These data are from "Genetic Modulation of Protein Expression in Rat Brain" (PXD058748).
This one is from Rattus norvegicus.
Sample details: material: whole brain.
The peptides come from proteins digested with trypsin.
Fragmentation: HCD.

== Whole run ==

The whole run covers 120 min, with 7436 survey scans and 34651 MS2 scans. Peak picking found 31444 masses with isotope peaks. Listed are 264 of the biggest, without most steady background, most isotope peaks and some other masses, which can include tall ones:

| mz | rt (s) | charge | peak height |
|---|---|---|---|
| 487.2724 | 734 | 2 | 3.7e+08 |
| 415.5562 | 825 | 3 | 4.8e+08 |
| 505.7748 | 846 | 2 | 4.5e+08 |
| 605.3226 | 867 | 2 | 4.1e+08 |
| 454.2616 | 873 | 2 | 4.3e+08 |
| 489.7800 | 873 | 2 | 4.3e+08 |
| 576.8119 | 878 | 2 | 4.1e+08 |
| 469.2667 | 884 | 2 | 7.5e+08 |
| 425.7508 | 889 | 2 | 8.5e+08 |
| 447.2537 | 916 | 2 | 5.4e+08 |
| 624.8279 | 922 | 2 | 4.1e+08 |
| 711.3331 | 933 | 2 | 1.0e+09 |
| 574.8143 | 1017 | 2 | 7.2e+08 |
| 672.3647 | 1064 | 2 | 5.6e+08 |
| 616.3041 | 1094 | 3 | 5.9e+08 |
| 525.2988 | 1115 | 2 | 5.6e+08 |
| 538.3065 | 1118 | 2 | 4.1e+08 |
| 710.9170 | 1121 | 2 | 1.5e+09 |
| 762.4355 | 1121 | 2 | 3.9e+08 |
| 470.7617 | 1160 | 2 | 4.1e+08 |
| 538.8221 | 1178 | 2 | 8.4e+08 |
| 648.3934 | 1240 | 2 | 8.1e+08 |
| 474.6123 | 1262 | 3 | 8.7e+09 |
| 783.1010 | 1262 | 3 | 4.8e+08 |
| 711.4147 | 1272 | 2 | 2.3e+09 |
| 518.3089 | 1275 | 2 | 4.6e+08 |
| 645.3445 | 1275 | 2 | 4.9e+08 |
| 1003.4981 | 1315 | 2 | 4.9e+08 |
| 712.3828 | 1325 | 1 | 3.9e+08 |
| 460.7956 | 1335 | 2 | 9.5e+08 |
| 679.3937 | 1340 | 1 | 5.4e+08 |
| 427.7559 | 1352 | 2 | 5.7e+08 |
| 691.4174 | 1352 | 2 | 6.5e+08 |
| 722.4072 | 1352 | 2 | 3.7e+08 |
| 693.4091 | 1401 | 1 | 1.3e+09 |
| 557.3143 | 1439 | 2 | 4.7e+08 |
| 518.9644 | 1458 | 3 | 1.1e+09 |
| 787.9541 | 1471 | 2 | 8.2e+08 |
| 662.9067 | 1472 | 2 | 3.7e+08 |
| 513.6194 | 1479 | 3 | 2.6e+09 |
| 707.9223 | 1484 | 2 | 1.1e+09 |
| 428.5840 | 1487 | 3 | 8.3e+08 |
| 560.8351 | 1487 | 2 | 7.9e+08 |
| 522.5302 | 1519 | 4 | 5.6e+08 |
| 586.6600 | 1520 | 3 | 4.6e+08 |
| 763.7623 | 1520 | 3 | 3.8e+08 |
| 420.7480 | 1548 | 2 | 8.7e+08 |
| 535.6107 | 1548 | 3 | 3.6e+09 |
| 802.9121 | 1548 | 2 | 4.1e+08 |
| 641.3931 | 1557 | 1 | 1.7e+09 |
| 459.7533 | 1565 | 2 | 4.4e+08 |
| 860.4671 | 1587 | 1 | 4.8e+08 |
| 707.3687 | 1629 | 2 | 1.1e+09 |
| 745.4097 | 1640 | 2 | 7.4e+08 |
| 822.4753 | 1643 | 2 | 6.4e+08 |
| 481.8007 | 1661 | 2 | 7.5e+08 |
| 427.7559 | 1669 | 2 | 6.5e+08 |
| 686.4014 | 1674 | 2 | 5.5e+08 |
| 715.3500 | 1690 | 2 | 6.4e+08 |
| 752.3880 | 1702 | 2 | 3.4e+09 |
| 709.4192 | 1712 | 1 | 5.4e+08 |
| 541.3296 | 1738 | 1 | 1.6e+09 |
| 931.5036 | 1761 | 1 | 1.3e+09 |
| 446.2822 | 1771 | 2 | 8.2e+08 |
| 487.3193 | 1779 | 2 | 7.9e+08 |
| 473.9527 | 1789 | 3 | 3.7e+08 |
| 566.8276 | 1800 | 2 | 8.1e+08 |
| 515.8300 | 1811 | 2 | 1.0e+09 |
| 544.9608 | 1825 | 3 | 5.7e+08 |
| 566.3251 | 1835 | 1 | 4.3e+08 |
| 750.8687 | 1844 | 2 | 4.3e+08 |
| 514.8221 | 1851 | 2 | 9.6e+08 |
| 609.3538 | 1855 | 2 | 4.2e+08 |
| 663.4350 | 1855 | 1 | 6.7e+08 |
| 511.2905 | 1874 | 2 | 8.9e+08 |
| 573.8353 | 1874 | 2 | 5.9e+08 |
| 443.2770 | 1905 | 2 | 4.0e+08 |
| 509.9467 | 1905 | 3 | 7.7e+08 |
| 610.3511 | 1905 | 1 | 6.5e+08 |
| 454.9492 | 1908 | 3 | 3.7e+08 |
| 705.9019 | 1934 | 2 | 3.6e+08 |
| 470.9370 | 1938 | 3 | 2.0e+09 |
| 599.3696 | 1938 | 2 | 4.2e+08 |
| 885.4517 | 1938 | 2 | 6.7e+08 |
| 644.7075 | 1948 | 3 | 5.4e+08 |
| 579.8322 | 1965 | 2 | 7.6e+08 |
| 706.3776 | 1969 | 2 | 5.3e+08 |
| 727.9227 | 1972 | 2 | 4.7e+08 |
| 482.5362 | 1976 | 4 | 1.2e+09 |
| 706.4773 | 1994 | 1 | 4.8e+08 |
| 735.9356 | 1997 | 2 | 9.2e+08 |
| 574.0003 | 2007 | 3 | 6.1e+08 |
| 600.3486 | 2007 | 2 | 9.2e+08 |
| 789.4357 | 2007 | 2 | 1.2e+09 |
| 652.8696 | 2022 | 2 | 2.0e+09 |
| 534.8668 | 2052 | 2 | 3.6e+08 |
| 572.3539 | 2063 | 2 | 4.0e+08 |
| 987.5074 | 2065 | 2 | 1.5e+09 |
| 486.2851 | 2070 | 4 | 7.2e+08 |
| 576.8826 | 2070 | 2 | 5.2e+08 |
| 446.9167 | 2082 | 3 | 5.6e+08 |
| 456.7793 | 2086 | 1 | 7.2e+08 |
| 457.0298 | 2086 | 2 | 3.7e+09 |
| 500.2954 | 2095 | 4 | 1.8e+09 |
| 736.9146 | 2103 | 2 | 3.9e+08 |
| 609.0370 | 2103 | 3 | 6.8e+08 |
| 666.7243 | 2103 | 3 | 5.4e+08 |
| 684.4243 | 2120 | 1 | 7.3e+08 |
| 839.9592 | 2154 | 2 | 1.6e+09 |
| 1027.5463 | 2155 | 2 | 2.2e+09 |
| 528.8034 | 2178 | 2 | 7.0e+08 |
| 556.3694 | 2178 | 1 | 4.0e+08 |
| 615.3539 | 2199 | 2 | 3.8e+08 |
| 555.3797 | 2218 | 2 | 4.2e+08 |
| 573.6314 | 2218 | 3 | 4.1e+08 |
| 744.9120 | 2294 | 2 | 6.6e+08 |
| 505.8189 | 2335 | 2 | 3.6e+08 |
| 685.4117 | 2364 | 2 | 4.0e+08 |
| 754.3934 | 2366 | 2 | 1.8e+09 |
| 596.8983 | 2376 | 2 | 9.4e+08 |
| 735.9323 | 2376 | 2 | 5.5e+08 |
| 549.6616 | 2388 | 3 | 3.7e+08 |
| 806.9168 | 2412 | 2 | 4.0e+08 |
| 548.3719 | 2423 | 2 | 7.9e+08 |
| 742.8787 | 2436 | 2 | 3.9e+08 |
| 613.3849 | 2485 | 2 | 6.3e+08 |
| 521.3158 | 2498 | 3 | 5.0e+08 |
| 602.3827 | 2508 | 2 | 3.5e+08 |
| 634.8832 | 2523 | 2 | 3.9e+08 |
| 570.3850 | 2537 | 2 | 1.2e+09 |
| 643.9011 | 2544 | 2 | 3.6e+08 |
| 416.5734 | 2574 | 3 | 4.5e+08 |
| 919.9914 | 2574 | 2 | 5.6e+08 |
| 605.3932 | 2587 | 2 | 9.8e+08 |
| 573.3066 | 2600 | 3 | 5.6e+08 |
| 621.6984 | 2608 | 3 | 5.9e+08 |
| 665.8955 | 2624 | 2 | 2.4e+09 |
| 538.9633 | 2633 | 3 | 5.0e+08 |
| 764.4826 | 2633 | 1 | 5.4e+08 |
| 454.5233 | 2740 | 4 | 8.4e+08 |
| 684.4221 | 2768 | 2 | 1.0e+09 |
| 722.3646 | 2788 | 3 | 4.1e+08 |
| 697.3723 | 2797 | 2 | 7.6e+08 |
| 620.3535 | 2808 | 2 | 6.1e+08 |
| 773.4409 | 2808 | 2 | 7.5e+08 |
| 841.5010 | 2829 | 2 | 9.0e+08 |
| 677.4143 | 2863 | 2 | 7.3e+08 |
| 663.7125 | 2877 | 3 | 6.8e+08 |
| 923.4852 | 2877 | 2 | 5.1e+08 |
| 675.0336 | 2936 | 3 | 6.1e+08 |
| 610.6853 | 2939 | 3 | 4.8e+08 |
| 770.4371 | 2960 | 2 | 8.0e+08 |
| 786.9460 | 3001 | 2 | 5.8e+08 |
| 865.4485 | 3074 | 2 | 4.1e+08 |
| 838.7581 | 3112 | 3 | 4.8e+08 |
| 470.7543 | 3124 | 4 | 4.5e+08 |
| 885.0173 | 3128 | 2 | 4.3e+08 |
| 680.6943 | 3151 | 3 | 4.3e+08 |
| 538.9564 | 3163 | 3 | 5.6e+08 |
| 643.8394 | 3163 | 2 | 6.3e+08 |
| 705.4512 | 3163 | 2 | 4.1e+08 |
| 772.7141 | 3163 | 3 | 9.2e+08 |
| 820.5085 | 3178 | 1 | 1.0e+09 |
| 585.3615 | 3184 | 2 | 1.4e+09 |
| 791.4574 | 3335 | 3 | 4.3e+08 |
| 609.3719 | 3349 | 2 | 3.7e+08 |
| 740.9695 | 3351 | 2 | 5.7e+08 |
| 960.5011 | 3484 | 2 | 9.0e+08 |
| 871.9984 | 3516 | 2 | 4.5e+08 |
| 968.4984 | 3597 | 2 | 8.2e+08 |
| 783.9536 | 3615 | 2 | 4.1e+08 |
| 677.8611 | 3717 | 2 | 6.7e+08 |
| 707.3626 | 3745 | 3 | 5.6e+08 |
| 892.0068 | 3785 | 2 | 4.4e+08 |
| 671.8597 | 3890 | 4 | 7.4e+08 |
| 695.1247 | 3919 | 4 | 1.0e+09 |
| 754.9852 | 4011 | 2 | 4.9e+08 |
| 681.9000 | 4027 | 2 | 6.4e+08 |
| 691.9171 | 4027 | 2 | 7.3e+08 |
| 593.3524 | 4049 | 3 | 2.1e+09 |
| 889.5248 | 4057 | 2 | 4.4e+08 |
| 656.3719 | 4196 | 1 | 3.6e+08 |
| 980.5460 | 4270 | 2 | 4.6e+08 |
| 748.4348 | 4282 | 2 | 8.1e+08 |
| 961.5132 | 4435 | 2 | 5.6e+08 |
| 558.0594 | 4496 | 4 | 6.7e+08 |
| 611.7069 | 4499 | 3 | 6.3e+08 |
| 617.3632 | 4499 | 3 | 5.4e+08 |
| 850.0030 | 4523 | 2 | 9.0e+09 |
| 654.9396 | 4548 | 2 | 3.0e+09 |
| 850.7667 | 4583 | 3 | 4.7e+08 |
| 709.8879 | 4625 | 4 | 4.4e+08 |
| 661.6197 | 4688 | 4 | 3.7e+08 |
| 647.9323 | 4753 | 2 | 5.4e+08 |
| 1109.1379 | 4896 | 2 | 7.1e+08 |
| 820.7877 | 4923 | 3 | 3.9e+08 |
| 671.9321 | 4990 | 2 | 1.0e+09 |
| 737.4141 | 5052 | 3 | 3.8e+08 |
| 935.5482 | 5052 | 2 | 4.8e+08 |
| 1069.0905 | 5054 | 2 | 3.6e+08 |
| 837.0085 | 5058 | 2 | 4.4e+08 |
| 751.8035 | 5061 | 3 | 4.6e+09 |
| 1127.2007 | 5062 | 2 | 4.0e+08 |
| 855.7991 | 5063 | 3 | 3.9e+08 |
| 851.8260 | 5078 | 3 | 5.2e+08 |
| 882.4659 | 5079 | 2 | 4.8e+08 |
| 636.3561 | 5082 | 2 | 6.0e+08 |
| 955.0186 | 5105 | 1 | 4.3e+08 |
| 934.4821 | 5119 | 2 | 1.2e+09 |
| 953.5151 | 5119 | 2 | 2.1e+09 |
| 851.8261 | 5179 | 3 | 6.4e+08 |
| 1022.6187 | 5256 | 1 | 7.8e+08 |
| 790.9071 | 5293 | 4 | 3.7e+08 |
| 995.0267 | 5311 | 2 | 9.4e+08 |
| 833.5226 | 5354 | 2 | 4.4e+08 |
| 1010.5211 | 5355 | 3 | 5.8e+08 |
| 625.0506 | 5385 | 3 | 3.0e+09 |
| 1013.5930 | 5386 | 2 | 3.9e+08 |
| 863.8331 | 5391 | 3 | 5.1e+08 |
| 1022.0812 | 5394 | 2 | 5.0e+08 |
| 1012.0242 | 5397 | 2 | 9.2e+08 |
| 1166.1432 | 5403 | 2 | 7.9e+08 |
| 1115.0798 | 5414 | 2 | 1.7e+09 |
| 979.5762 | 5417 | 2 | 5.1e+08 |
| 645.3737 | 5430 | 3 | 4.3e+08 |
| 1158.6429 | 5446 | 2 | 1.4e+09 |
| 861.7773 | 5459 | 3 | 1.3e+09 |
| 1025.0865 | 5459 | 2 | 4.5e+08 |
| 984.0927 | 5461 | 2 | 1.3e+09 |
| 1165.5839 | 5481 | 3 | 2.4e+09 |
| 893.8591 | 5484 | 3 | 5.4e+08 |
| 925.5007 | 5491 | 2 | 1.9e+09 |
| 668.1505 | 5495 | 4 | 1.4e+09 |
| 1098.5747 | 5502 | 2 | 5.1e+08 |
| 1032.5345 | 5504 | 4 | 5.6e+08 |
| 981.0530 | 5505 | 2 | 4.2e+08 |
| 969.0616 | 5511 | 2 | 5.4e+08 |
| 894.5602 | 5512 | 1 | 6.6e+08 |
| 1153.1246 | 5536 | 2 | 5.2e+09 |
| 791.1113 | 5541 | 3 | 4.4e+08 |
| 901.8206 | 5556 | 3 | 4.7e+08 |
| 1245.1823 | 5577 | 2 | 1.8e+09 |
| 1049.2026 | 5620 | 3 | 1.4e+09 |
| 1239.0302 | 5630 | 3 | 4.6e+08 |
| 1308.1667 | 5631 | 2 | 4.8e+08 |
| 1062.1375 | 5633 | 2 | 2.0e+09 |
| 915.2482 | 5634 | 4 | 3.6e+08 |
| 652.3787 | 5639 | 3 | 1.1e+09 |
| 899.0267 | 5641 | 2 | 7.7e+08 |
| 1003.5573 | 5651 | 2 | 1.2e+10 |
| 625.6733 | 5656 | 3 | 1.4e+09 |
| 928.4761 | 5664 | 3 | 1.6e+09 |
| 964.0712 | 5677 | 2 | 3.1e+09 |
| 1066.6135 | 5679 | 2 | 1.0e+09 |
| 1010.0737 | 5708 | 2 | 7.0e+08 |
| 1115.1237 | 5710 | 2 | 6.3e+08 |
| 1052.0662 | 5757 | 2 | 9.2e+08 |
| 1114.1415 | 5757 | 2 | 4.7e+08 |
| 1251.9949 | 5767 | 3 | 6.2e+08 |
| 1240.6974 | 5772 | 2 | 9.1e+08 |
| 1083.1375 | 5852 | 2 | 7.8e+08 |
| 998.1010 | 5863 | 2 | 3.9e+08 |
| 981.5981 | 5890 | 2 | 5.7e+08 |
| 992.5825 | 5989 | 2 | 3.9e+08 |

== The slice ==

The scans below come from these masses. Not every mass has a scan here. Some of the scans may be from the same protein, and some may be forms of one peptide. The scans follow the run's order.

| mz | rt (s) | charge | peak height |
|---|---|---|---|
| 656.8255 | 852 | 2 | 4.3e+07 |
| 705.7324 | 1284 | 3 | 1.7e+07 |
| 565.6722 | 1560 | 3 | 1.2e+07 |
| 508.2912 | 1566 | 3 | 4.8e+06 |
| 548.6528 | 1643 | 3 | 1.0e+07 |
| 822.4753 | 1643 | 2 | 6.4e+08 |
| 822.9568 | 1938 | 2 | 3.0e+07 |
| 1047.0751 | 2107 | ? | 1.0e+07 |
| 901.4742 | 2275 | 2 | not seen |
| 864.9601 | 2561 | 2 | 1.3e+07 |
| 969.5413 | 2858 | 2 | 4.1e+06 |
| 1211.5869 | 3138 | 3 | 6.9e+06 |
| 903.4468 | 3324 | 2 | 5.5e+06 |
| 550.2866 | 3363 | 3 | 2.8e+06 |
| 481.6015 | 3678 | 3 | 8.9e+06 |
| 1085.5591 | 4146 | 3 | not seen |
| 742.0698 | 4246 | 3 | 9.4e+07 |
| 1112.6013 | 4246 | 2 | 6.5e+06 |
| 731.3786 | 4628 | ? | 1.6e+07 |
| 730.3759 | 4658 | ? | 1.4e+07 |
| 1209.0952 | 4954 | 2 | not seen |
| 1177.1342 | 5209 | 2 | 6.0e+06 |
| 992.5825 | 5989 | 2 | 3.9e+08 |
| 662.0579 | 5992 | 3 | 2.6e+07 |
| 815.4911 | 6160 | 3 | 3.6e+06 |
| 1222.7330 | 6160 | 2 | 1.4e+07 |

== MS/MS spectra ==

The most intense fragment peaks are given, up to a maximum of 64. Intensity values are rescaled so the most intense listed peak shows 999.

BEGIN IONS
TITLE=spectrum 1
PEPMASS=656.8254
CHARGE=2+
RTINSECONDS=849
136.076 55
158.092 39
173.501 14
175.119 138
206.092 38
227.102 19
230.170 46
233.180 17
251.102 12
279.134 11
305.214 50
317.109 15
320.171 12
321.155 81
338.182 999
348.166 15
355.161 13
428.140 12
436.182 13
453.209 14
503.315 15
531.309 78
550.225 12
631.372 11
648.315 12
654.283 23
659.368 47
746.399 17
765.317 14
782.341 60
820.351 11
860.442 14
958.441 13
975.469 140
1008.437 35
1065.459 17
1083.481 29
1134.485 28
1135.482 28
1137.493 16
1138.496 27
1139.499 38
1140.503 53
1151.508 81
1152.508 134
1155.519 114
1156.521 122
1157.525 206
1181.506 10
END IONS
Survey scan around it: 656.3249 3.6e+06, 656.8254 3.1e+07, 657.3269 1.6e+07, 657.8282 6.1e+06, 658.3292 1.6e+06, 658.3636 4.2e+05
Peptide matches: {"[TMTpro]-PEQSNDYR": "99%"}
Annotation: y1 175.12, y2 338.18, y3 453.21, y5 654.28, y6 782.34, b2 531.31, b3 659.37, b4 746.40, b5 860.44, b6 975.47, y1-NH3 158.09, y2-H2O 320.17, y2-NH3 321.16, y3-NH3 436.18, y4-NH3 550.23, y6-NH3 765.32, b6-NH3 958.44, a2 503.32, a3 631.37, precursor-NH3^2+ 648.32, internal-SND 317.11, immonium Y 136.08, whole tag 305.21

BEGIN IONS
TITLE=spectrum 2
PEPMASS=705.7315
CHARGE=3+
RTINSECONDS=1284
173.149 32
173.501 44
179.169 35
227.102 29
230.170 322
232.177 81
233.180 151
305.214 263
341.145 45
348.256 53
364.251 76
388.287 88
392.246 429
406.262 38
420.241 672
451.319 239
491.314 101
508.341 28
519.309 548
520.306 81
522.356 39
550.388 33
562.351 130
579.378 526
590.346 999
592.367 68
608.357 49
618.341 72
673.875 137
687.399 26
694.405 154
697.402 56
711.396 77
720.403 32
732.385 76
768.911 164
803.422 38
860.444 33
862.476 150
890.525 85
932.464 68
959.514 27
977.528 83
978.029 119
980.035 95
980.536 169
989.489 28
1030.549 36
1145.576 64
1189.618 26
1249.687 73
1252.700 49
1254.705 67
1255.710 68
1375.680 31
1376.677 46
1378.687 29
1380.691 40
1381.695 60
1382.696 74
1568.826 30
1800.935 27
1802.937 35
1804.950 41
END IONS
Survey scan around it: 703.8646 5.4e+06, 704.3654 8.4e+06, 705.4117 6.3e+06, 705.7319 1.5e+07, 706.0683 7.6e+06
Peptide matches: {"[TMTpro]-SPENAEGK[TMTpro]DGAK[TMTpro]": "99%"}
Annotation: y1 451.32, y2 522.36, y3 579.38, y4 694.41, y6^2+ 592.37, y11^2+ 862.48, b1 392.25, b3 618.34, b4 732.39, b5 803.42, b6 932.46, b7 989.49, b8^2+ 711.40, b9^2+ 768.91, y3-NH3 562.35, a1 364.25, a3 590.35, internal-PE 227.10, internal-PEN 341.15, whole tag 305.21

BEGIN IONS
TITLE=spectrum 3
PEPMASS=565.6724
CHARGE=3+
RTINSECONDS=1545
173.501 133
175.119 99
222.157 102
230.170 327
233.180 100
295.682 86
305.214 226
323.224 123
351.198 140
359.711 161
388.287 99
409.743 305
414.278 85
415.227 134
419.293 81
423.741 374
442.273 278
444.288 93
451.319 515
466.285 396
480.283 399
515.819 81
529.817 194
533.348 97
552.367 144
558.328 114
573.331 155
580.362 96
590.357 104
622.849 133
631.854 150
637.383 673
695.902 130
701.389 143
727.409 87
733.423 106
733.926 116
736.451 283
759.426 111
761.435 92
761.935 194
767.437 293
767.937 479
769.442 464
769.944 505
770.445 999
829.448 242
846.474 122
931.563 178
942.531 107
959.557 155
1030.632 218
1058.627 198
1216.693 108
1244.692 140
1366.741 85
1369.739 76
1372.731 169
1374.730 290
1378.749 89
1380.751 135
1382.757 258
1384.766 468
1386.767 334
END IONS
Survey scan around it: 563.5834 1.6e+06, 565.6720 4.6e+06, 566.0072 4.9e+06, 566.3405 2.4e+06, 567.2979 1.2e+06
Peptide matches: {"[TMTpro]-REQQRLEK[TMTpro]": "65%", "[TMTpro]-REQQLREK[TMTpro]": "25%"}
Annotation, assuming the first: y1 451.32, y2 580.36, b2 590.36, b2^2+ 295.68, b3^2+ 359.71, b4 846.47, b4^2+ 423.74, b6^2+ 558.33, b7 1244.69, b7^2+ 622.85, y7-H2O 1216.69, b2-NH3 573.33, b3-NH3 701.39, b3-NH3^2+ 351.20, b4-NH3 829.45, b4-NH3^2+ 415.23, whole tag 305.21

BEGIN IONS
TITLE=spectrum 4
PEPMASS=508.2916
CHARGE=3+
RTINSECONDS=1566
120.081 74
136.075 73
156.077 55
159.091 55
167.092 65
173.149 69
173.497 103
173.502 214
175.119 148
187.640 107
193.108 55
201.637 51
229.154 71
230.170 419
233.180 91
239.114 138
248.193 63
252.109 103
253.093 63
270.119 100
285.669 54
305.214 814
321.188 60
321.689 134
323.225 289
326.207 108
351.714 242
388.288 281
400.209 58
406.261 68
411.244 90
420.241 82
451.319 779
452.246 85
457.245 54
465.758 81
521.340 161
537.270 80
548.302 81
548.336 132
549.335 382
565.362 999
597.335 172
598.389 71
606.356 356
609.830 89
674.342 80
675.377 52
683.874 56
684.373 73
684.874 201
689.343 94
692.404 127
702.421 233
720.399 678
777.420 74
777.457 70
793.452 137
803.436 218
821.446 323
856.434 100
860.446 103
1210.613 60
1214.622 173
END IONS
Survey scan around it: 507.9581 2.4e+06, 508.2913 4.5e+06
Peptide matches: {"[TMTpro]-PFGNTHNK[TMTpro]": "99%"}
Annotation: y1 451.32, y2 565.36, y3 702.42, y3^2+ 351.71, b2 549.34, b3 606.36, b4 720.40, b5 821.45, y2-NH3 548.34, b5-H2O 803.44, a2 521.34, a4 692.40, a5 793.45, internal-TH 239.11, internal-HN 252.11, immonium F 120.08, whole tag 305.21

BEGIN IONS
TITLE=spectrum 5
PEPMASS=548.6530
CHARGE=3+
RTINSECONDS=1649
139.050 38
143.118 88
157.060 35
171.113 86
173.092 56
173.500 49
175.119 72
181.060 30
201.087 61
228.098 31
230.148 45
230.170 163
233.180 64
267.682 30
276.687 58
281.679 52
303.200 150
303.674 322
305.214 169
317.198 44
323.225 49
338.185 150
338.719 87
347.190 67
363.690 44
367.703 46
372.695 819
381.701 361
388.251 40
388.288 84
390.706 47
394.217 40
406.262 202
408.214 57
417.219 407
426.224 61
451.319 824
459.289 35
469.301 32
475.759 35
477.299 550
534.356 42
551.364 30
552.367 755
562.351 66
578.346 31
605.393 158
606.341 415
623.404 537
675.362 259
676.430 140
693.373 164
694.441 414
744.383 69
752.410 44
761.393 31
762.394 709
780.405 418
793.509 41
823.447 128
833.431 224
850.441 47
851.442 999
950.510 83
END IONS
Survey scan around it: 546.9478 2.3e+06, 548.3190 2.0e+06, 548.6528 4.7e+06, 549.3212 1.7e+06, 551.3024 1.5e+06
Peptide matches: {"[TMTpro]-TAESSAVAATK[TMTpro]": "99%"}
Annotation: y1 451.32, y2 552.37, y2^2+ 276.69, y3 623.40, y4 694.44, y5 793.51, b1 406.26, b2 477.30, b3 606.34, b4 693.37, b5 780.41, b6 851.44, b7 950.51, y2-H2O 534.36, y2-H2O^2+ 267.68, y3-H2O 605.39, y3-H2O^2+ 303.20, y4-H2O 676.43, y4-H2O^2+ 338.72, y5-H2O^2+ 388.25, b2-H2O 459.29, b4-H2O 675.36, b5-H2O 762.39, b6-H2O 833.43, a3 578.35, a5 752.41, a6 823.45, internal-AV-CO 143.12, internal-AV 171.11, internal-AT 173.09, internal-AE 201.09, whole tag 305.21

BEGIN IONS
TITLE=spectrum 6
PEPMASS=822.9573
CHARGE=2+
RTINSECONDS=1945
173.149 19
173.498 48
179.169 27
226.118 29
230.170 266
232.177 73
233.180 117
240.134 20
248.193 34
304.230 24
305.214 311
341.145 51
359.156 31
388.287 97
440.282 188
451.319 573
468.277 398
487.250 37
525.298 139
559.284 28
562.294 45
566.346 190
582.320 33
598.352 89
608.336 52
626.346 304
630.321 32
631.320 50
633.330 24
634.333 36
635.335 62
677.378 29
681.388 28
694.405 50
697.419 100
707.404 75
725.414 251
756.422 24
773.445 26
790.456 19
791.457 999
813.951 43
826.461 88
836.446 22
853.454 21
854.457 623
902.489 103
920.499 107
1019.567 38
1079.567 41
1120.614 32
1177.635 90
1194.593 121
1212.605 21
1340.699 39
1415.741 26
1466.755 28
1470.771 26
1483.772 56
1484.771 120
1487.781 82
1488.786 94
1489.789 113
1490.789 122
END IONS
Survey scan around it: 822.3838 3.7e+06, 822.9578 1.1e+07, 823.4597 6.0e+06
Peptide matches: {"[TMTpro]-YGTVEPQDK[TMTpro]": "99%"}
Annotation: y1 451.32, y2 566.35, y3 694.41, y4 791.46, y5 920.50, y6 1019.57, y7 1120.61, y8 1177.64, b1 468.28, b2 525.30, b3 626.35, b4 725.41, b5 854.46, b7 1079.57, b8 1194.59, y3-NH3 677.38, y4-H2O 773.45, y5-H2O 902.49, b3-H2O 608.34, b4-H2O 707.40, b5-H2O 836.45, a1 440.28, a3 598.35, a4 697.42, a5 826.46, precursor-H2O^2+ 813.95, internal-PQ 226.12, internal-PQD 341.15, whole tag 305.21

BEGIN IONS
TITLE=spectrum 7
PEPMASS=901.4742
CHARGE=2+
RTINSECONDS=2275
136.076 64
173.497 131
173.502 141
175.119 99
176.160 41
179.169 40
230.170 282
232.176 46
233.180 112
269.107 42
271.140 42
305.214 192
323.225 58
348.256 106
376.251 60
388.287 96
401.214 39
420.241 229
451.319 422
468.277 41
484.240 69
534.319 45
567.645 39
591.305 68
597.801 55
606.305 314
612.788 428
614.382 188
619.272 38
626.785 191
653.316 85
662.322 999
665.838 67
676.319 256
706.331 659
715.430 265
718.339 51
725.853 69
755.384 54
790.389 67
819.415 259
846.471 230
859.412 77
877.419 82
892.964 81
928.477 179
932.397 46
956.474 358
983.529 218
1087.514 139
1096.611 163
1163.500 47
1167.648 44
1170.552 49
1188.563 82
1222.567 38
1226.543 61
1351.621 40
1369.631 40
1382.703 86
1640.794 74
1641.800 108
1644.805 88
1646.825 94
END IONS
Peptide matches: {"[TMTpro]-DGNDLHMTYK[TMTpro]": "99%"}
Annotation: y1 451.32, y2 614.38, y3 715.43, y4 846.47, y5 983.53, y6 1096.61, y9 1382.70, b1 420.24, b3 591.31, b4 706.33, b5 819.42, b6 956.47, b7 1087.51, b8 1188.56, b9 1351.62, b9^2+ 676.32, b8-H2O 1170.55, a6 928.48, precursor-NH3^2+ 892.96, internal-HM 269.11, immonium Y 136.08, whole tag 305.21

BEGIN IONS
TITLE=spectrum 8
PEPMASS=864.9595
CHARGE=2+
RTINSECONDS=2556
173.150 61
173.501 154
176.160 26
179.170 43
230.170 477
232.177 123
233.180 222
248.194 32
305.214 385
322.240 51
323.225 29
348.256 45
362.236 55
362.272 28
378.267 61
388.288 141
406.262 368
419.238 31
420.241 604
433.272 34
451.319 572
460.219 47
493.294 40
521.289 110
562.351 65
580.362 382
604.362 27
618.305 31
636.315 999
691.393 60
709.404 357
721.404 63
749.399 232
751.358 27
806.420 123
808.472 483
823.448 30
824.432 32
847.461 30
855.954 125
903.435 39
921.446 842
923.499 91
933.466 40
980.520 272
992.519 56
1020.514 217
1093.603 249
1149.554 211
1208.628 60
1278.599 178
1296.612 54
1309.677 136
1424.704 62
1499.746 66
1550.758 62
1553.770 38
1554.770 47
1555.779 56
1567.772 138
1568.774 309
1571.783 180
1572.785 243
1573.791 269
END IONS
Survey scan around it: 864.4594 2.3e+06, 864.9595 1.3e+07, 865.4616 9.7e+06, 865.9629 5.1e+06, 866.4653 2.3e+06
Peptide matches: {"[TMTpro]-DTDLGDVEEK[TMTpro]": "99%"}
Annotation: y1 451.32, y2 580.36, y3 709.40, y4 808.47, y5 923.50, y6 980.52, y7 1093.60, y8 1208.63, y9 1309.68, b1 420.24, b2 521.29, b3 636.32, b4 749.40, b5 806.42, b6 921.45, b7 1020.51, b8 1149.55, b9 1278.60, y2-H2O 562.35, y3-H2O 691.39, b3-H2O 618.31, b6-H2O 903.44, a2 493.29, a4 721.40, a7 992.52, precursor-H2O^2+ 855.95, whole tag 305.21

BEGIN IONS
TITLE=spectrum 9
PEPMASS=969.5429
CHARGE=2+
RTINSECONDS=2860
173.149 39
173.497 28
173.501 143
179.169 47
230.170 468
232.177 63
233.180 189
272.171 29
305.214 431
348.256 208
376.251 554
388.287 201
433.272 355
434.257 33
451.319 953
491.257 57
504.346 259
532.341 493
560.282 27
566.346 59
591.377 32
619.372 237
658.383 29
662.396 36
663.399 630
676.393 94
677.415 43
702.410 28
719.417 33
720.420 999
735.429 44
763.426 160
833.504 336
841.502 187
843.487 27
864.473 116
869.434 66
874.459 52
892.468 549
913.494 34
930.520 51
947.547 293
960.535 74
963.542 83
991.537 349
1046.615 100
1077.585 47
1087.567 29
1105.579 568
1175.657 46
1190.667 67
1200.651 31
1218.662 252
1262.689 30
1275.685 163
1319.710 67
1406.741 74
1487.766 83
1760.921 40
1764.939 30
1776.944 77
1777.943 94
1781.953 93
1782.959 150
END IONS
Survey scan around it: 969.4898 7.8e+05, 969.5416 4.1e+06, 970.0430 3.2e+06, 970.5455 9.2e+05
Peptide matches: {"[TMTpro]-AGVSGSEVNLGPDK[TMTpro]": "99%"}
Annotation: y1 451.32, y2 566.35, y3 663.40, y4 720.42, y5 833.50, y6 947.55, y7 1046.62, y8 1175.66, y9 1262.69, y10 1319.71, y11 1406.74, b1 376.25, b2 433.27, b3 532.34, b4 619.37, b5 676.39, b6 763.43, b7 892.47, b8 991.54, b9 1105.58, b10 1218.66, b11 1275.69, b13 1487.77, y4-H2O 702.41, y6-NH3 930.52, b5-H2O 658.38, b7-H2O 874.46, b9-H2O 1087.57, b10-H2O 1200.65, a1 348.26, a3 504.35, a4 591.38, a6 735.43, a7 864.47, a8 963.54, a9 1077.59, a10 1190.67, precursor-H2O^2+ 960.54, whole tag 305.21

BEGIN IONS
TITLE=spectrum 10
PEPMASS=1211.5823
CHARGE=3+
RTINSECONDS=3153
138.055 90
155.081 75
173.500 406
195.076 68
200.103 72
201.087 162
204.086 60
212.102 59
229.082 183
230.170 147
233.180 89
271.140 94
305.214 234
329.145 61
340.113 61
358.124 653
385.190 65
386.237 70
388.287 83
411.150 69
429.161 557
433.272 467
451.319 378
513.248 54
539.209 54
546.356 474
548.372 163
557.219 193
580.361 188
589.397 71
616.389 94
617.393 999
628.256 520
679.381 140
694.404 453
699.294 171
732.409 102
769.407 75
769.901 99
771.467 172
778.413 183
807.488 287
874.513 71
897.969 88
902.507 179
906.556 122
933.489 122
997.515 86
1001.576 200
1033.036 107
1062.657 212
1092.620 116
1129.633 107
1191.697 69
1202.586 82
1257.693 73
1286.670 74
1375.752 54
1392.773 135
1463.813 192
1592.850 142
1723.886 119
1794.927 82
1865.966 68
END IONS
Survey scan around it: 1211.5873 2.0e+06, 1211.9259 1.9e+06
Peptide matches: {"[TMTpro]-QLAPGMVQQM[Oxidation]QSVC[Carbamidomethyl]SDC[Carbamidomethyl]NGEGEVINEK[TMTpro]": "99%"}
Annotation: y1 451.32, y2 580.36, y3 694.40, y4 807.49, y5 906.56, y7 1092.62, b1 433.27, b2 546.36, b3 617.39, b5 771.47, b6 902.51, b7 1001.58, b8 1129.63, b9 1257.69, a3 589.40, a6 874.51, internal-PGMV 385.19, internal-PGMVQ 513.25, whole tag 305.21

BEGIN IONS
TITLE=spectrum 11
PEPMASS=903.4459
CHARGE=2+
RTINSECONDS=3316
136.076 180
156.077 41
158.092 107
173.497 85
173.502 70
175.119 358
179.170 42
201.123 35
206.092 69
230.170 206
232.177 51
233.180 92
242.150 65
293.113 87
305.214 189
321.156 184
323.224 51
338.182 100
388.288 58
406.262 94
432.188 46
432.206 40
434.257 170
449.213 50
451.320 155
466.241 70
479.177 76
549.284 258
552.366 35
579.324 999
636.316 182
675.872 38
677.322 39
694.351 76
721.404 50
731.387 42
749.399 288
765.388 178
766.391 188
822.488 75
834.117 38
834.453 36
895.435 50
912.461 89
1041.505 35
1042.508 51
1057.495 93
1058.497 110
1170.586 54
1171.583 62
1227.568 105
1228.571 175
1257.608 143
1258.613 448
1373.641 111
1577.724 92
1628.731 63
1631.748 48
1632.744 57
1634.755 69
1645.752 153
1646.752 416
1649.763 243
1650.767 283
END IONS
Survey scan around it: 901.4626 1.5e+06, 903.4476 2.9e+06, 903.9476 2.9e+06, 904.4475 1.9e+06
Peptide matches: {"[TMTpro]-EDSIYEADLQYR": "99%"}
Annotation: y1 175.12, y2 338.18, y3 466.24, y4 579.32, y5 694.35, y6 765.39, y8 1057.50, y9 1170.59, y10 1257.61, b1 434.26, b2 549.28, b3 636.32, b4 749.40, b5 912.46, b6 1041.51, b8 1227.57, y1-NH3 158.09, y2-NH3 321.16, y3-NH3 449.21, y5-NH3 677.32, b4-H2O 731.39, a1 406.26, a4 721.40, internal-SI 201.12, internal-LQ 242.15, internal-YE 293.11, internal-YEAD 479.18, immonium Y 136.08, whole tag 305.21, y8 iso1 1058.50, y9 iso1 1171.58

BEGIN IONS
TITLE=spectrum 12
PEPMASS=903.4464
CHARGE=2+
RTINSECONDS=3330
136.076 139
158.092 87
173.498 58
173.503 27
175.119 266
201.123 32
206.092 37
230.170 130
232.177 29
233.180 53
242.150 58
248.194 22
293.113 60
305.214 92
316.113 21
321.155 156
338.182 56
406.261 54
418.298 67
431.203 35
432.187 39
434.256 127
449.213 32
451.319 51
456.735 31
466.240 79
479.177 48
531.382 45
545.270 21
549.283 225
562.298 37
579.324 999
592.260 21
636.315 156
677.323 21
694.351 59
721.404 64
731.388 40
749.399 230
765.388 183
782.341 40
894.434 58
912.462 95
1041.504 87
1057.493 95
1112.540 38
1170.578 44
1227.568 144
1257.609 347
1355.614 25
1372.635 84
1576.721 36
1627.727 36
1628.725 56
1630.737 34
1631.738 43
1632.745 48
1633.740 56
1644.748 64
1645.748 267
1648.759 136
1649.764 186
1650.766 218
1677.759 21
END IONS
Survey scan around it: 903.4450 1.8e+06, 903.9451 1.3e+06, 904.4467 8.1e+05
Same precursor as scan 11 and at about the same time. Shared peaks include scan 11's y2, y3, y4, y5, y6, y8, y9 and y10.
Peptide matches: {"[TMTpro]-EDSIYEADLQYR": "99%"}
Annotation: y1 175.12, y2 338.18, y3 466.24, y4 579.32, y5 694.35, y6 765.39, y7 894.43, y8 1057.49, y9 1170.58, y10 1257.61, y11 1372.64, b1 434.26, b2 549.28, b3 636.32, b4 749.40, b5 912.46, b6 1041.50, b7 1112.54, b8 1227.57, y1-NH3 158.09, y2-NH3 321.16, y3-NH3 449.21, y4-NH3 562.30, y5-NH3 677.32, y11-NH3 1355.61, b4-H2O 731.39, a1 406.26, a4 721.40, internal-SI 201.12, internal-LQ 242.15, internal-YE 293.11, internal-EAD 316.11, internal-YEAD 479.18, immonium Y 136.08, whole tag 305.21

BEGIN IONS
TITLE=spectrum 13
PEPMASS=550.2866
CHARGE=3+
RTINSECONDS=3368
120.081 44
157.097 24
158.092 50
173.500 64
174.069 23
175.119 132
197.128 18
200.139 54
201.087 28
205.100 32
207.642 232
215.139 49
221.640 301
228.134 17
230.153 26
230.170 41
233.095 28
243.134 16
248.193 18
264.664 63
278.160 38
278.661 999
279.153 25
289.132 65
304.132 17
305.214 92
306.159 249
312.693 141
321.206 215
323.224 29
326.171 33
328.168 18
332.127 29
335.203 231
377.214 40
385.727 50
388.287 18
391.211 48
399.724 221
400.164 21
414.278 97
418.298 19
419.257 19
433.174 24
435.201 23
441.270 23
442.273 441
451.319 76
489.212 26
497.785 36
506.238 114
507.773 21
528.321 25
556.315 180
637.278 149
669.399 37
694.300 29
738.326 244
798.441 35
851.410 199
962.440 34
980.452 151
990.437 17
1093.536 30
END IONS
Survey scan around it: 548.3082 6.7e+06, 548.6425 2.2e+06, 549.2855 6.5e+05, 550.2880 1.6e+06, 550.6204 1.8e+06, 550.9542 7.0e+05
Peptide matches: {"[TMTpro]-HNLELTMAEMR": "99%"}
Annotation: y1 175.12, y2 306.16, y3 435.20, y4 506.24, y5 637.28, y6 738.33, y7 851.41, y8 980.45, y9 1093.54, b1 442.27, b1^2+ 221.64, b2 556.32, b2^2+ 278.66, b3 669.40, b3^2+ 335.20, b4 798.44, b4^2+ 399.72, y1-NH3 158.09, y2-NH3 289.13, y4-NH3 489.21, y8-H2O 962.44, b4-NH3^2+ 391.21, b6-H2O^2+ 497.79, a1 414.28, a2 528.32, internal-LT-H2O 197.13, internal-NL-CO 200.14, internal-AE 201.09, internal-TM-CO 205.10, internal-LT 215.14, internal-NL 228.13, internal-TM 233.10, internal-LE 243.13, internal-TMA 304.13, internal-MAE 332.13, internal-TMAE 433.17, whole tag 305.21

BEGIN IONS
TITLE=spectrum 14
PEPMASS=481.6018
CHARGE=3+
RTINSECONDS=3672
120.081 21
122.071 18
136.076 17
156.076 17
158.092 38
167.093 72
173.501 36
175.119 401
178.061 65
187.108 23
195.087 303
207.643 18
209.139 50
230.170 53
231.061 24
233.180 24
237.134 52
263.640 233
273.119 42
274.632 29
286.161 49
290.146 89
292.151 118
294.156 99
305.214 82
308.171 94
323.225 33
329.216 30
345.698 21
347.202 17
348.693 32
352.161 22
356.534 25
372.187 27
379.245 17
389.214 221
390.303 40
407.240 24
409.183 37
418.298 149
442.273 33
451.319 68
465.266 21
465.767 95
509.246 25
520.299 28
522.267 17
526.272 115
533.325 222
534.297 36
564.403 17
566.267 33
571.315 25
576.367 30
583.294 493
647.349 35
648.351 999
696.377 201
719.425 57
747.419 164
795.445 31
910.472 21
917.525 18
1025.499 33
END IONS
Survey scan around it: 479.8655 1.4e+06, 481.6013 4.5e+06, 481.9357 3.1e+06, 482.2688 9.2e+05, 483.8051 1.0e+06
Peptide matches: {"[TMTpro]-LDDVLGHVDR": "99%"}
Annotation: y1 175.12, y2 290.15, y3 389.21, y4 526.27, y4^2+ 263.64, y5 583.29, y5^2+ 292.15, y6 696.38, y6^2+ 348.69, y7 795.45, y8 910.47, y9 1025.50, b1 418.30, b2 533.33, b3 648.35, b4 747.42, b6 917.53, y1-NH3 158.09, y2-NH3 273.12, y3-NH3 372.19, y4-NH3 509.25, y5-NH3 566.27, a1 390.30, a4 719.43, internal-GH-CO 167.09, internal-GH 195.09, internal-HV-CO 209.14, internal-DD 231.06, internal-HV 237.13, internal-GHV 294.16, internal-LGH 308.17, internal-HVD 352.16, internal-VLGH 407.24, internal-GHVD 409.18, whole tag 305.21

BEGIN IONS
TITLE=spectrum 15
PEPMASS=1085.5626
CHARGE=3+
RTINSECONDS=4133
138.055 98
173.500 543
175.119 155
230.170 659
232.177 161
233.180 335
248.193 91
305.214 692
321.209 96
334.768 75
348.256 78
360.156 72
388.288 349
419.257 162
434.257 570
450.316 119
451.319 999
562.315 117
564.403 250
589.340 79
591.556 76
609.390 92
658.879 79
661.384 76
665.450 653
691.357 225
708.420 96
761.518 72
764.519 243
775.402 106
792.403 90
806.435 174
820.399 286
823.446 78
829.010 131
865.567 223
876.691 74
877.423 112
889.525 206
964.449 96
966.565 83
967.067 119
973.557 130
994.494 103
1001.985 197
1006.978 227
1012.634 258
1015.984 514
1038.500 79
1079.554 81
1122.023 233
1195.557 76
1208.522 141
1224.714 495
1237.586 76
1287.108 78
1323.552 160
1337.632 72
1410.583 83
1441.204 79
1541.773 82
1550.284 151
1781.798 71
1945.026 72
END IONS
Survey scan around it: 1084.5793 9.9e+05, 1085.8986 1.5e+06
Peptide matches: {"[TMTpro]-EQEEGSEDDSSTK[TMTpro]PDFTVTLK[TMTpro]": "99%"}
Annotation: y1 451.32, y2 564.40, y3 665.45, y4 764.52, y5 865.57, y6 1012.63, y8 1224.71, y9^2+ 829.01, y12^2+ 966.57, b1 434.26, b2 562.32, b3 691.36, b4 820.40, b5 877.42, b6 964.45, b8 1208.52, b9 1323.55, b10 1410.58, b13^2+ 1015.98, b15^2+ 1122.02, b16^2+ 1195.56, b13-H2O^2+ 1006.98, b18-NH3^2+ 1287.11, b19-NH3^2+ 1337.63, a4 792.40, precursor-H2O^3+ 1079.55, internal-PDF 360.16, internal-SSTK[TMTpro] 708.42, whole tag 305.21, y12^2+ iso1 967.07

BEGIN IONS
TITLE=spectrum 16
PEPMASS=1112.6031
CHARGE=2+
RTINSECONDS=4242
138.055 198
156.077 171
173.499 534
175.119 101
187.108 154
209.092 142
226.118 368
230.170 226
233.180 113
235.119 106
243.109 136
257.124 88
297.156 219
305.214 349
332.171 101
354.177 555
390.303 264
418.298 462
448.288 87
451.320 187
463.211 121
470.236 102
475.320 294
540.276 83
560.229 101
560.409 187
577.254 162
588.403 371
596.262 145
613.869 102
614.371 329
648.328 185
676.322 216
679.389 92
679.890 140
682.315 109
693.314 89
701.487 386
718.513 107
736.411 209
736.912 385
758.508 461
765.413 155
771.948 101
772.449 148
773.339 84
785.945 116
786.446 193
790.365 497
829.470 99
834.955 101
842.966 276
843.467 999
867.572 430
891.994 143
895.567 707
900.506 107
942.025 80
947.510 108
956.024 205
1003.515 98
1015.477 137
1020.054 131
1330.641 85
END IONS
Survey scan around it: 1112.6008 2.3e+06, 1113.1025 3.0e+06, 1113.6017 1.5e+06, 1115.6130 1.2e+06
Peptide matches: {"[TMTpro]-IGLLGHPPHMNVNPQQPA": "99%"}
Annotation: y2 187.11, y5 540.28, b1 418.30, b2 475.32, b3 588.40, b4 701.49, b5 758.51, b6 895.57, b9^2+ 613.87, b10^2+ 679.39, b11^2+ 736.41, b12^2+ 785.95, b13^2+ 842.97, y3-H2O 297.16, a1 390.30, a3 560.41, a6 867.57, internal-HPP 332.17, internal-PQQ 354.18, internal-PPHM 463.21, internal-PPHMN 577.25, internal-PPHMNV 676.32, internal-PHMNVN 693.31, whole tag 305.21, b10^2+ iso1 679.89, b12^2+ iso1 786.45

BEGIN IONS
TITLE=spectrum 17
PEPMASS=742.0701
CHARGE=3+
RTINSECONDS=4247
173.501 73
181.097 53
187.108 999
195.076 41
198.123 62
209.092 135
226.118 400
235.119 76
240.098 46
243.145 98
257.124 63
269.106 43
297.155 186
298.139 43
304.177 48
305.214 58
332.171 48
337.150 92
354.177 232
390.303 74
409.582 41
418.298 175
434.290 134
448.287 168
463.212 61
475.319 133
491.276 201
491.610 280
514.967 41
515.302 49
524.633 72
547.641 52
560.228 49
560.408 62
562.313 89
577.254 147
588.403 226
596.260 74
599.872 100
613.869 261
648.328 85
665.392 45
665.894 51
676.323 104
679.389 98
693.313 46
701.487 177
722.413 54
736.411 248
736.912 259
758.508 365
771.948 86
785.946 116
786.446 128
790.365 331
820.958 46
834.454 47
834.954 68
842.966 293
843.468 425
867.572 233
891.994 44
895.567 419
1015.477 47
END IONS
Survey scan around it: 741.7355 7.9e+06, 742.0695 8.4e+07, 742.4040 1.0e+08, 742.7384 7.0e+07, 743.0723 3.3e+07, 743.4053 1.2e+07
Same neutral mass as scan 16, in a different charge state and at about the same time. Recurring here: scan 16's b5, b6, b9^2+, b10^2+, b11^2+, b12^2+, b13^2+ and y2.
Peptide matches: {"[TMTpro]-IGLLGHPPHMNVNPQQPA": "99%"}
Annotation: y2 187.11, b1 418.30, b2 475.32, b3 588.40, b4 701.49, b5 758.51, b6 895.57, b6^2+ 448.29, b9^2+ 613.87, b10^2+ 679.39, b11^2+ 736.41, b12^2+ 785.95, b13^2+ 842.97, y3-H2O 297.16, y3-NH3 298.14, b13-NH3^2+ 834.45, a1 390.30, a3 560.41, a6 867.57, internal-PQ-CO 198.12, internal-PQ 226.12, internal-HP 235.12, internal-QQ 257.12, internal-HM 269.11, internal-HPP 332.17, internal-PQQ 354.18, internal-PPHM 463.21, internal-PPHMN 577.25, internal-PPHMNV 676.32, internal-PHMNVN 693.31, whole tag 305.21, b11^2+ iso1 736.91, b12^2+ iso1 786.45, b13-NH3^2+ iso1 834.95, b13^2+ iso1 843.47

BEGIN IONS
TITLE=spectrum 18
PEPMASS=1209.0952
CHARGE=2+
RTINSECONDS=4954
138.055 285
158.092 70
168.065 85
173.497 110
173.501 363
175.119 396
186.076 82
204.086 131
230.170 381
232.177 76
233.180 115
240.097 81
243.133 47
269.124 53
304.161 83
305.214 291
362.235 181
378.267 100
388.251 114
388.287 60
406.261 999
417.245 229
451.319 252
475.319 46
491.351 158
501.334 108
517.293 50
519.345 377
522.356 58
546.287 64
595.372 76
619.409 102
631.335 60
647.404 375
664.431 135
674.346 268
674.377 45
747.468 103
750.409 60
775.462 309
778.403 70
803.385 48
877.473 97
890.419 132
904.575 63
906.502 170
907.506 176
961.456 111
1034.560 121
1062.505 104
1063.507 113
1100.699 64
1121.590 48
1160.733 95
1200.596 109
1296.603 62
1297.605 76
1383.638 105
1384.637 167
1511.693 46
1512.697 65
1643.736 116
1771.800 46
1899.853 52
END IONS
Peptide matches: {"[TMTpro]-TIQQMQSSFTASEQELER": "99%"}
Annotation: y1 175.12, y2 304.16, y3 417.25, y4 546.29, y5 674.35, y6 803.39, y7 890.42, y8 961.46, y9 1062.51, y11 1296.60, y12 1383.64, y13 1511.69, b1 406.26, b2 519.35, b3 647.40, b4 775.46, b5 906.50, b6 1034.56, b7 1121.59, y1-NH3 158.09, b2-H2O 501.33, a1 378.27, a2 491.35, a3 619.41, a4 747.47, precursor-NH3^2+ 1200.60, internal-EL 243.13, whole tag 305.21, b5 iso1 907.51, y9 iso1 1063.51, y11 iso1 1297.61, y12 iso1 1384.64, y13 iso1 1512.70

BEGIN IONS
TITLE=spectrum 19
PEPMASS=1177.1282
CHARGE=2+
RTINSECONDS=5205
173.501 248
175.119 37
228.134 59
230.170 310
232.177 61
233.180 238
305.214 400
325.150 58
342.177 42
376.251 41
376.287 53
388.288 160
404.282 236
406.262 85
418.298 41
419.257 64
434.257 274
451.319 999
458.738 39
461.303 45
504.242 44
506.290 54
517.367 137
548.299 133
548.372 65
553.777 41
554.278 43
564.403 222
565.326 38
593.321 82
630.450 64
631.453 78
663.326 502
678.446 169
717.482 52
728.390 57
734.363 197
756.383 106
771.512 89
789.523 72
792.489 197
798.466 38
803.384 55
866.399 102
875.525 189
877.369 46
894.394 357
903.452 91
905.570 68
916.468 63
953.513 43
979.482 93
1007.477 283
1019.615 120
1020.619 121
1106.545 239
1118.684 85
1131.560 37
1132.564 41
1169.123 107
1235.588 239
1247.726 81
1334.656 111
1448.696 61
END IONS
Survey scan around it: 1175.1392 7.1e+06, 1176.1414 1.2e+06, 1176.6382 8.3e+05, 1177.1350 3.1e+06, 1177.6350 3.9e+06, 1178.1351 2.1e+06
Peptide matches: {"[TMTpro]-ENDAC[Carbamidomethyl]LVEVNLNNIK[TMTpro]": "90%"}
Annotation: y1 451.32, y2 564.40, y3 678.45, y4 792.49, y5 905.57, y6 1019.62, y7 1118.68, y8 1247.73, b1 434.26, b2 548.30, b3 663.33, b4 734.36, b5 894.39, b6 1007.48, b7 1106.55, b8 1235.59, b9 1334.66, b10 1448.70, b5-NH3 877.37, a1 406.26, a5 866.40, a6 979.48, internal-NL 228.13, internal-NLN 342.18, whole tag 305.21, y6 iso1 1020.62

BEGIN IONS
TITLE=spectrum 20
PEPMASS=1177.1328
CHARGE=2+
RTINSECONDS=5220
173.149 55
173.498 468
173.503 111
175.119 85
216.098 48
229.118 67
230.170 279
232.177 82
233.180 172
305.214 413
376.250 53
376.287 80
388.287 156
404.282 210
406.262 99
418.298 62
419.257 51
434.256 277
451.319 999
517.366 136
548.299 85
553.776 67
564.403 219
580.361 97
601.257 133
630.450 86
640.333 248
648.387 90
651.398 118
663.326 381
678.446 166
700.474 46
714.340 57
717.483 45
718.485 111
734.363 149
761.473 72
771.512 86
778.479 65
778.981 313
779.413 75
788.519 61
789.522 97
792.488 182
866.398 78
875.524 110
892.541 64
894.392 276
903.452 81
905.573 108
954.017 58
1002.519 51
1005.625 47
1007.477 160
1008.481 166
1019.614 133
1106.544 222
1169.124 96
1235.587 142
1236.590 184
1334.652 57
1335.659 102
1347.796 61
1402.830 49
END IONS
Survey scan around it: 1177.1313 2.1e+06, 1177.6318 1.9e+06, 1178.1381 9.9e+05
The same precursor as scan 19 and at about the same time. Shared peaks include scan 19's b8, b9, y1, y2, y3, y4, y5 and y6.
Peptide matches: {"[TMTpro]-ENDAC[Carbamidomethyl]LVEVNLNNIK[TMTpro]": "99%"}
Annotation: y1 451.32, y2 564.40, y3 678.45, y4 792.49, y5 905.57, y6 1019.61, b1 434.26, b2 548.30, b3 663.33, b4 734.36, b5 894.39, b6 1007.48, b7 1106.54, b8 1235.59, b9 1334.65, a1 406.26, a5 866.40, whole tag 305.21, b6 iso1 1008.48, b8 iso1 1236.59

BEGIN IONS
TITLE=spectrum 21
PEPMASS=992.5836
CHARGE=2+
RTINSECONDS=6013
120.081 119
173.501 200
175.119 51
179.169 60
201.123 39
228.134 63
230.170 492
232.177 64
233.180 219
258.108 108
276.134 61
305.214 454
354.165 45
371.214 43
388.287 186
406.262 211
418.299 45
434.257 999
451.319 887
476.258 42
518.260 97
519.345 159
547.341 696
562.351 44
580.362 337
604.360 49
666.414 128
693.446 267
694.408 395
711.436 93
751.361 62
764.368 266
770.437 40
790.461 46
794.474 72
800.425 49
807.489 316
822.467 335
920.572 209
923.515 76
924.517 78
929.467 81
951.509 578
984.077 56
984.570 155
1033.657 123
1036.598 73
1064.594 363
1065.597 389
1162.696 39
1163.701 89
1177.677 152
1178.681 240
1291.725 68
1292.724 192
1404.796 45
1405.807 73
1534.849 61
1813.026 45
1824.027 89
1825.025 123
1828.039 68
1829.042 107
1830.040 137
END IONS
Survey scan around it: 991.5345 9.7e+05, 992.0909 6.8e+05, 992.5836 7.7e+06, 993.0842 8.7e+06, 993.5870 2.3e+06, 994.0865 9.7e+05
Peptide matches: {"[TMTpro]-ELFQELLNLEK[TMTpro]": "99%"}
Annotation: y1 451.32, y2 580.36, y3 693.45, y4 807.49, y5 920.57, y6 1033.66, y7 1162.70, b1 434.26, b2 547.34, b3 694.41, b4 822.47, b5 951.51, b6 1064.59, b7 1177.68, b8 1291.73, b9 1404.80, y2-H2O 562.35, y4-NH3 790.46, a1 406.26, a2 519.35, a3 666.41, a4 794.47, a5 923.52, a6 1036.60, precursor-NH3^2+ 984.08, internal-LN 228.13, internal-QE 258.11, internal-FQ 276.13, internal-LFQE 518.26, immonium F 120.08, whole tag 305.21, a5 iso1 924.52, b6 iso1 1065.60, b9 iso1 1405.81

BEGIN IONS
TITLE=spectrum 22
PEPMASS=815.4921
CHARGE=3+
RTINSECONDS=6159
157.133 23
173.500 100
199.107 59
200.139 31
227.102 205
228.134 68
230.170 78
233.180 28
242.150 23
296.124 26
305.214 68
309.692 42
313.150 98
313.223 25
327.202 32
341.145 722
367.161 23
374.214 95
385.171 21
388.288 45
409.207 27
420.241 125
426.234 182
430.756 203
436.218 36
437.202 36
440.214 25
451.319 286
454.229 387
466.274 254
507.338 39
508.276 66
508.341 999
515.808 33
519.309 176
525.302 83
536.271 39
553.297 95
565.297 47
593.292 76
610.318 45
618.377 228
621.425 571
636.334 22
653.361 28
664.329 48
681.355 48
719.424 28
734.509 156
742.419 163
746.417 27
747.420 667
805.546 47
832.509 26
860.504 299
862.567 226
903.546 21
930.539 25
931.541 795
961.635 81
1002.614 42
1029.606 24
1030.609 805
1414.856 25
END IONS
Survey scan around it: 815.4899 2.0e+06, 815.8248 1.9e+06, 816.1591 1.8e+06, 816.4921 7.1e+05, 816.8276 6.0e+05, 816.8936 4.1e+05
Peptide matches: {"[TMTpro]-DVVEIAVPENLVGAILGK[TMTpro]": "99%"}
Annotation: y1 451.32, y2 508.34, y3 621.43, y4 734.51, y5 805.55, y6 862.57, y7 961.64, y11 1414.86, b1 420.24, b2 519.31, b3 618.38, b4 747.42, b5 860.50, b6 931.54, b7 1030.61, a4 719.42, a5 832.51, a6 903.55, a7 1002.61, internal-PE-CO 199.11, internal-NL-CO 200.14, internal-PE 227.10, internal-NL 228.13, internal-GAI 242.15, internal-NLV 327.20, internal-PEN 341.15, internal-VPEN 440.21, internal-PENL 454.23, internal-PENLV 553.30, internal-PENLVG 610.32, whole tag 305.21

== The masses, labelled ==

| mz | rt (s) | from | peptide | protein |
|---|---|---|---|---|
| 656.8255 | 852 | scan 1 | [TMTpro]-PEQSNDYR | Diras2 |
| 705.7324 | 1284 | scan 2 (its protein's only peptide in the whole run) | [TMTpro]-SPENAEGK[TMTpro]DGAK[TMTpro] | Hmgn3 (rests on one peptide) |
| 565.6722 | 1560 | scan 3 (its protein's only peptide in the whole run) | [TMTpro]-REQQRLEK[TMTpro] (uncertain) | Otud3, if the peptide is right (rests on one peptide) |
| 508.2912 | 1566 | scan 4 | [TMTpro]-PFGNTHNK[TMTpro] | Ckm |
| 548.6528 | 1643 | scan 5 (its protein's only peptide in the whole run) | [TMTpro]-TAESSAVAATK[TMTpro] | Ndufa7 (rests on one peptide) |
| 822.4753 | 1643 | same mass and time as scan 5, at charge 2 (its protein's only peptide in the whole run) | [TMTpro]-TAESSAVAATK[TMTpro] | Ndufa7 (rests on one peptide) |
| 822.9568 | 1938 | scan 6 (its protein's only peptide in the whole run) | [TMTpro]-YGTVEPQDK[TMTpro] | Vps18 (rests on one peptide) |
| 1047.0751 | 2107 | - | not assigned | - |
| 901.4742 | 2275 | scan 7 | [TMTpro]-DGNDLHMTYK[TMTpro] | Dnaja2 |
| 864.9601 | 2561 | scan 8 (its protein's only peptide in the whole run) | [TMTpro]-DTDLGDVEEK[TMTpro] | Scfd2 (rests on one peptide) |
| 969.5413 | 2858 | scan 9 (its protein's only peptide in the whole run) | [TMTpro]-AGVSGSEVNLGPDK[TMTpro] | Rilpl2 (rests on one peptide) |
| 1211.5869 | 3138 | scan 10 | [TMTpro]-QLAPGMVQQM[Oxidation]QSVC[Carbamidomethyl]SDC[Carbamidomethyl]NGEGEVINEK[TMTpro] | Dnaja2 |
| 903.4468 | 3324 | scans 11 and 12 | [TMTpro]-EDSIYEADLQYR | Itga1 |
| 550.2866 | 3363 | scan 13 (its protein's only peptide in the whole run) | [TMTpro]-HNLELTMAEMR | Zmynd8 (rests on one peptide) |
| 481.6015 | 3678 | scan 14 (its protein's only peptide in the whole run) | [TMTpro]-LDDVLGHVDR | Sepsecs (rests on one peptide) |
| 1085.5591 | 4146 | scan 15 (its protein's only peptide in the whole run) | [TMTpro]-EQEEGSEDDSSTK[TMTpro]PDFTVTLK[TMTpro] | Fam13a (rests on one peptide) |
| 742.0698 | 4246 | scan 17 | [TMTpro]-IGLLGHPPHMNVNPQQPA | Itpr1 |
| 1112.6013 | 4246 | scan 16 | [TMTpro]-IGLLGHPPHMNVNPQQPA | Itpr1 |
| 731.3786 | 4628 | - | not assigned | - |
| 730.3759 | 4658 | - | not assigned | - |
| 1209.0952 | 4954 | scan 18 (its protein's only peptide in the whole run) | [TMTpro]-TIQQMQSSFTASEQELER | Ktn1 (rests on one peptide) |
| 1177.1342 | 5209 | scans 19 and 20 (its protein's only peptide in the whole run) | [TMTpro]-ENDAC[Carbamidomethyl]LVEVNLNNIK[TMTpro] | Tmod3 (rests on one peptide) |
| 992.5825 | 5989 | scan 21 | [TMTpro]-ELFQELLNLEK[TMTpro] | Diras2 |
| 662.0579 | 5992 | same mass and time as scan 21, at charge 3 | [TMTpro]-ELFQELLNLEK[TMTpro] | Diras2 |
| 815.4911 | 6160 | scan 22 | [TMTpro]-DVVEIAVPENLVGAILGK[TMTpro] | Nova1 |
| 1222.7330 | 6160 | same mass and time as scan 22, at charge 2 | [TMTpro]-DVVEIAVPENLVGAILGK[TMTpro] | Nova1 |

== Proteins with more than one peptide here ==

- Scans 1 and 21: 2 peptides of DIRAS family GTPase 2 (Diras2, A0A8I5ZKR8). These scans cover residues 2-9 and 160-170 of its 199 residues.
- Scans 7 and 10: 2 peptides of DnaJ homolog subfamily A member 2 (Dnaja2, O35824). These scans cover residues 173-199 and 263-272 of its 412 residues.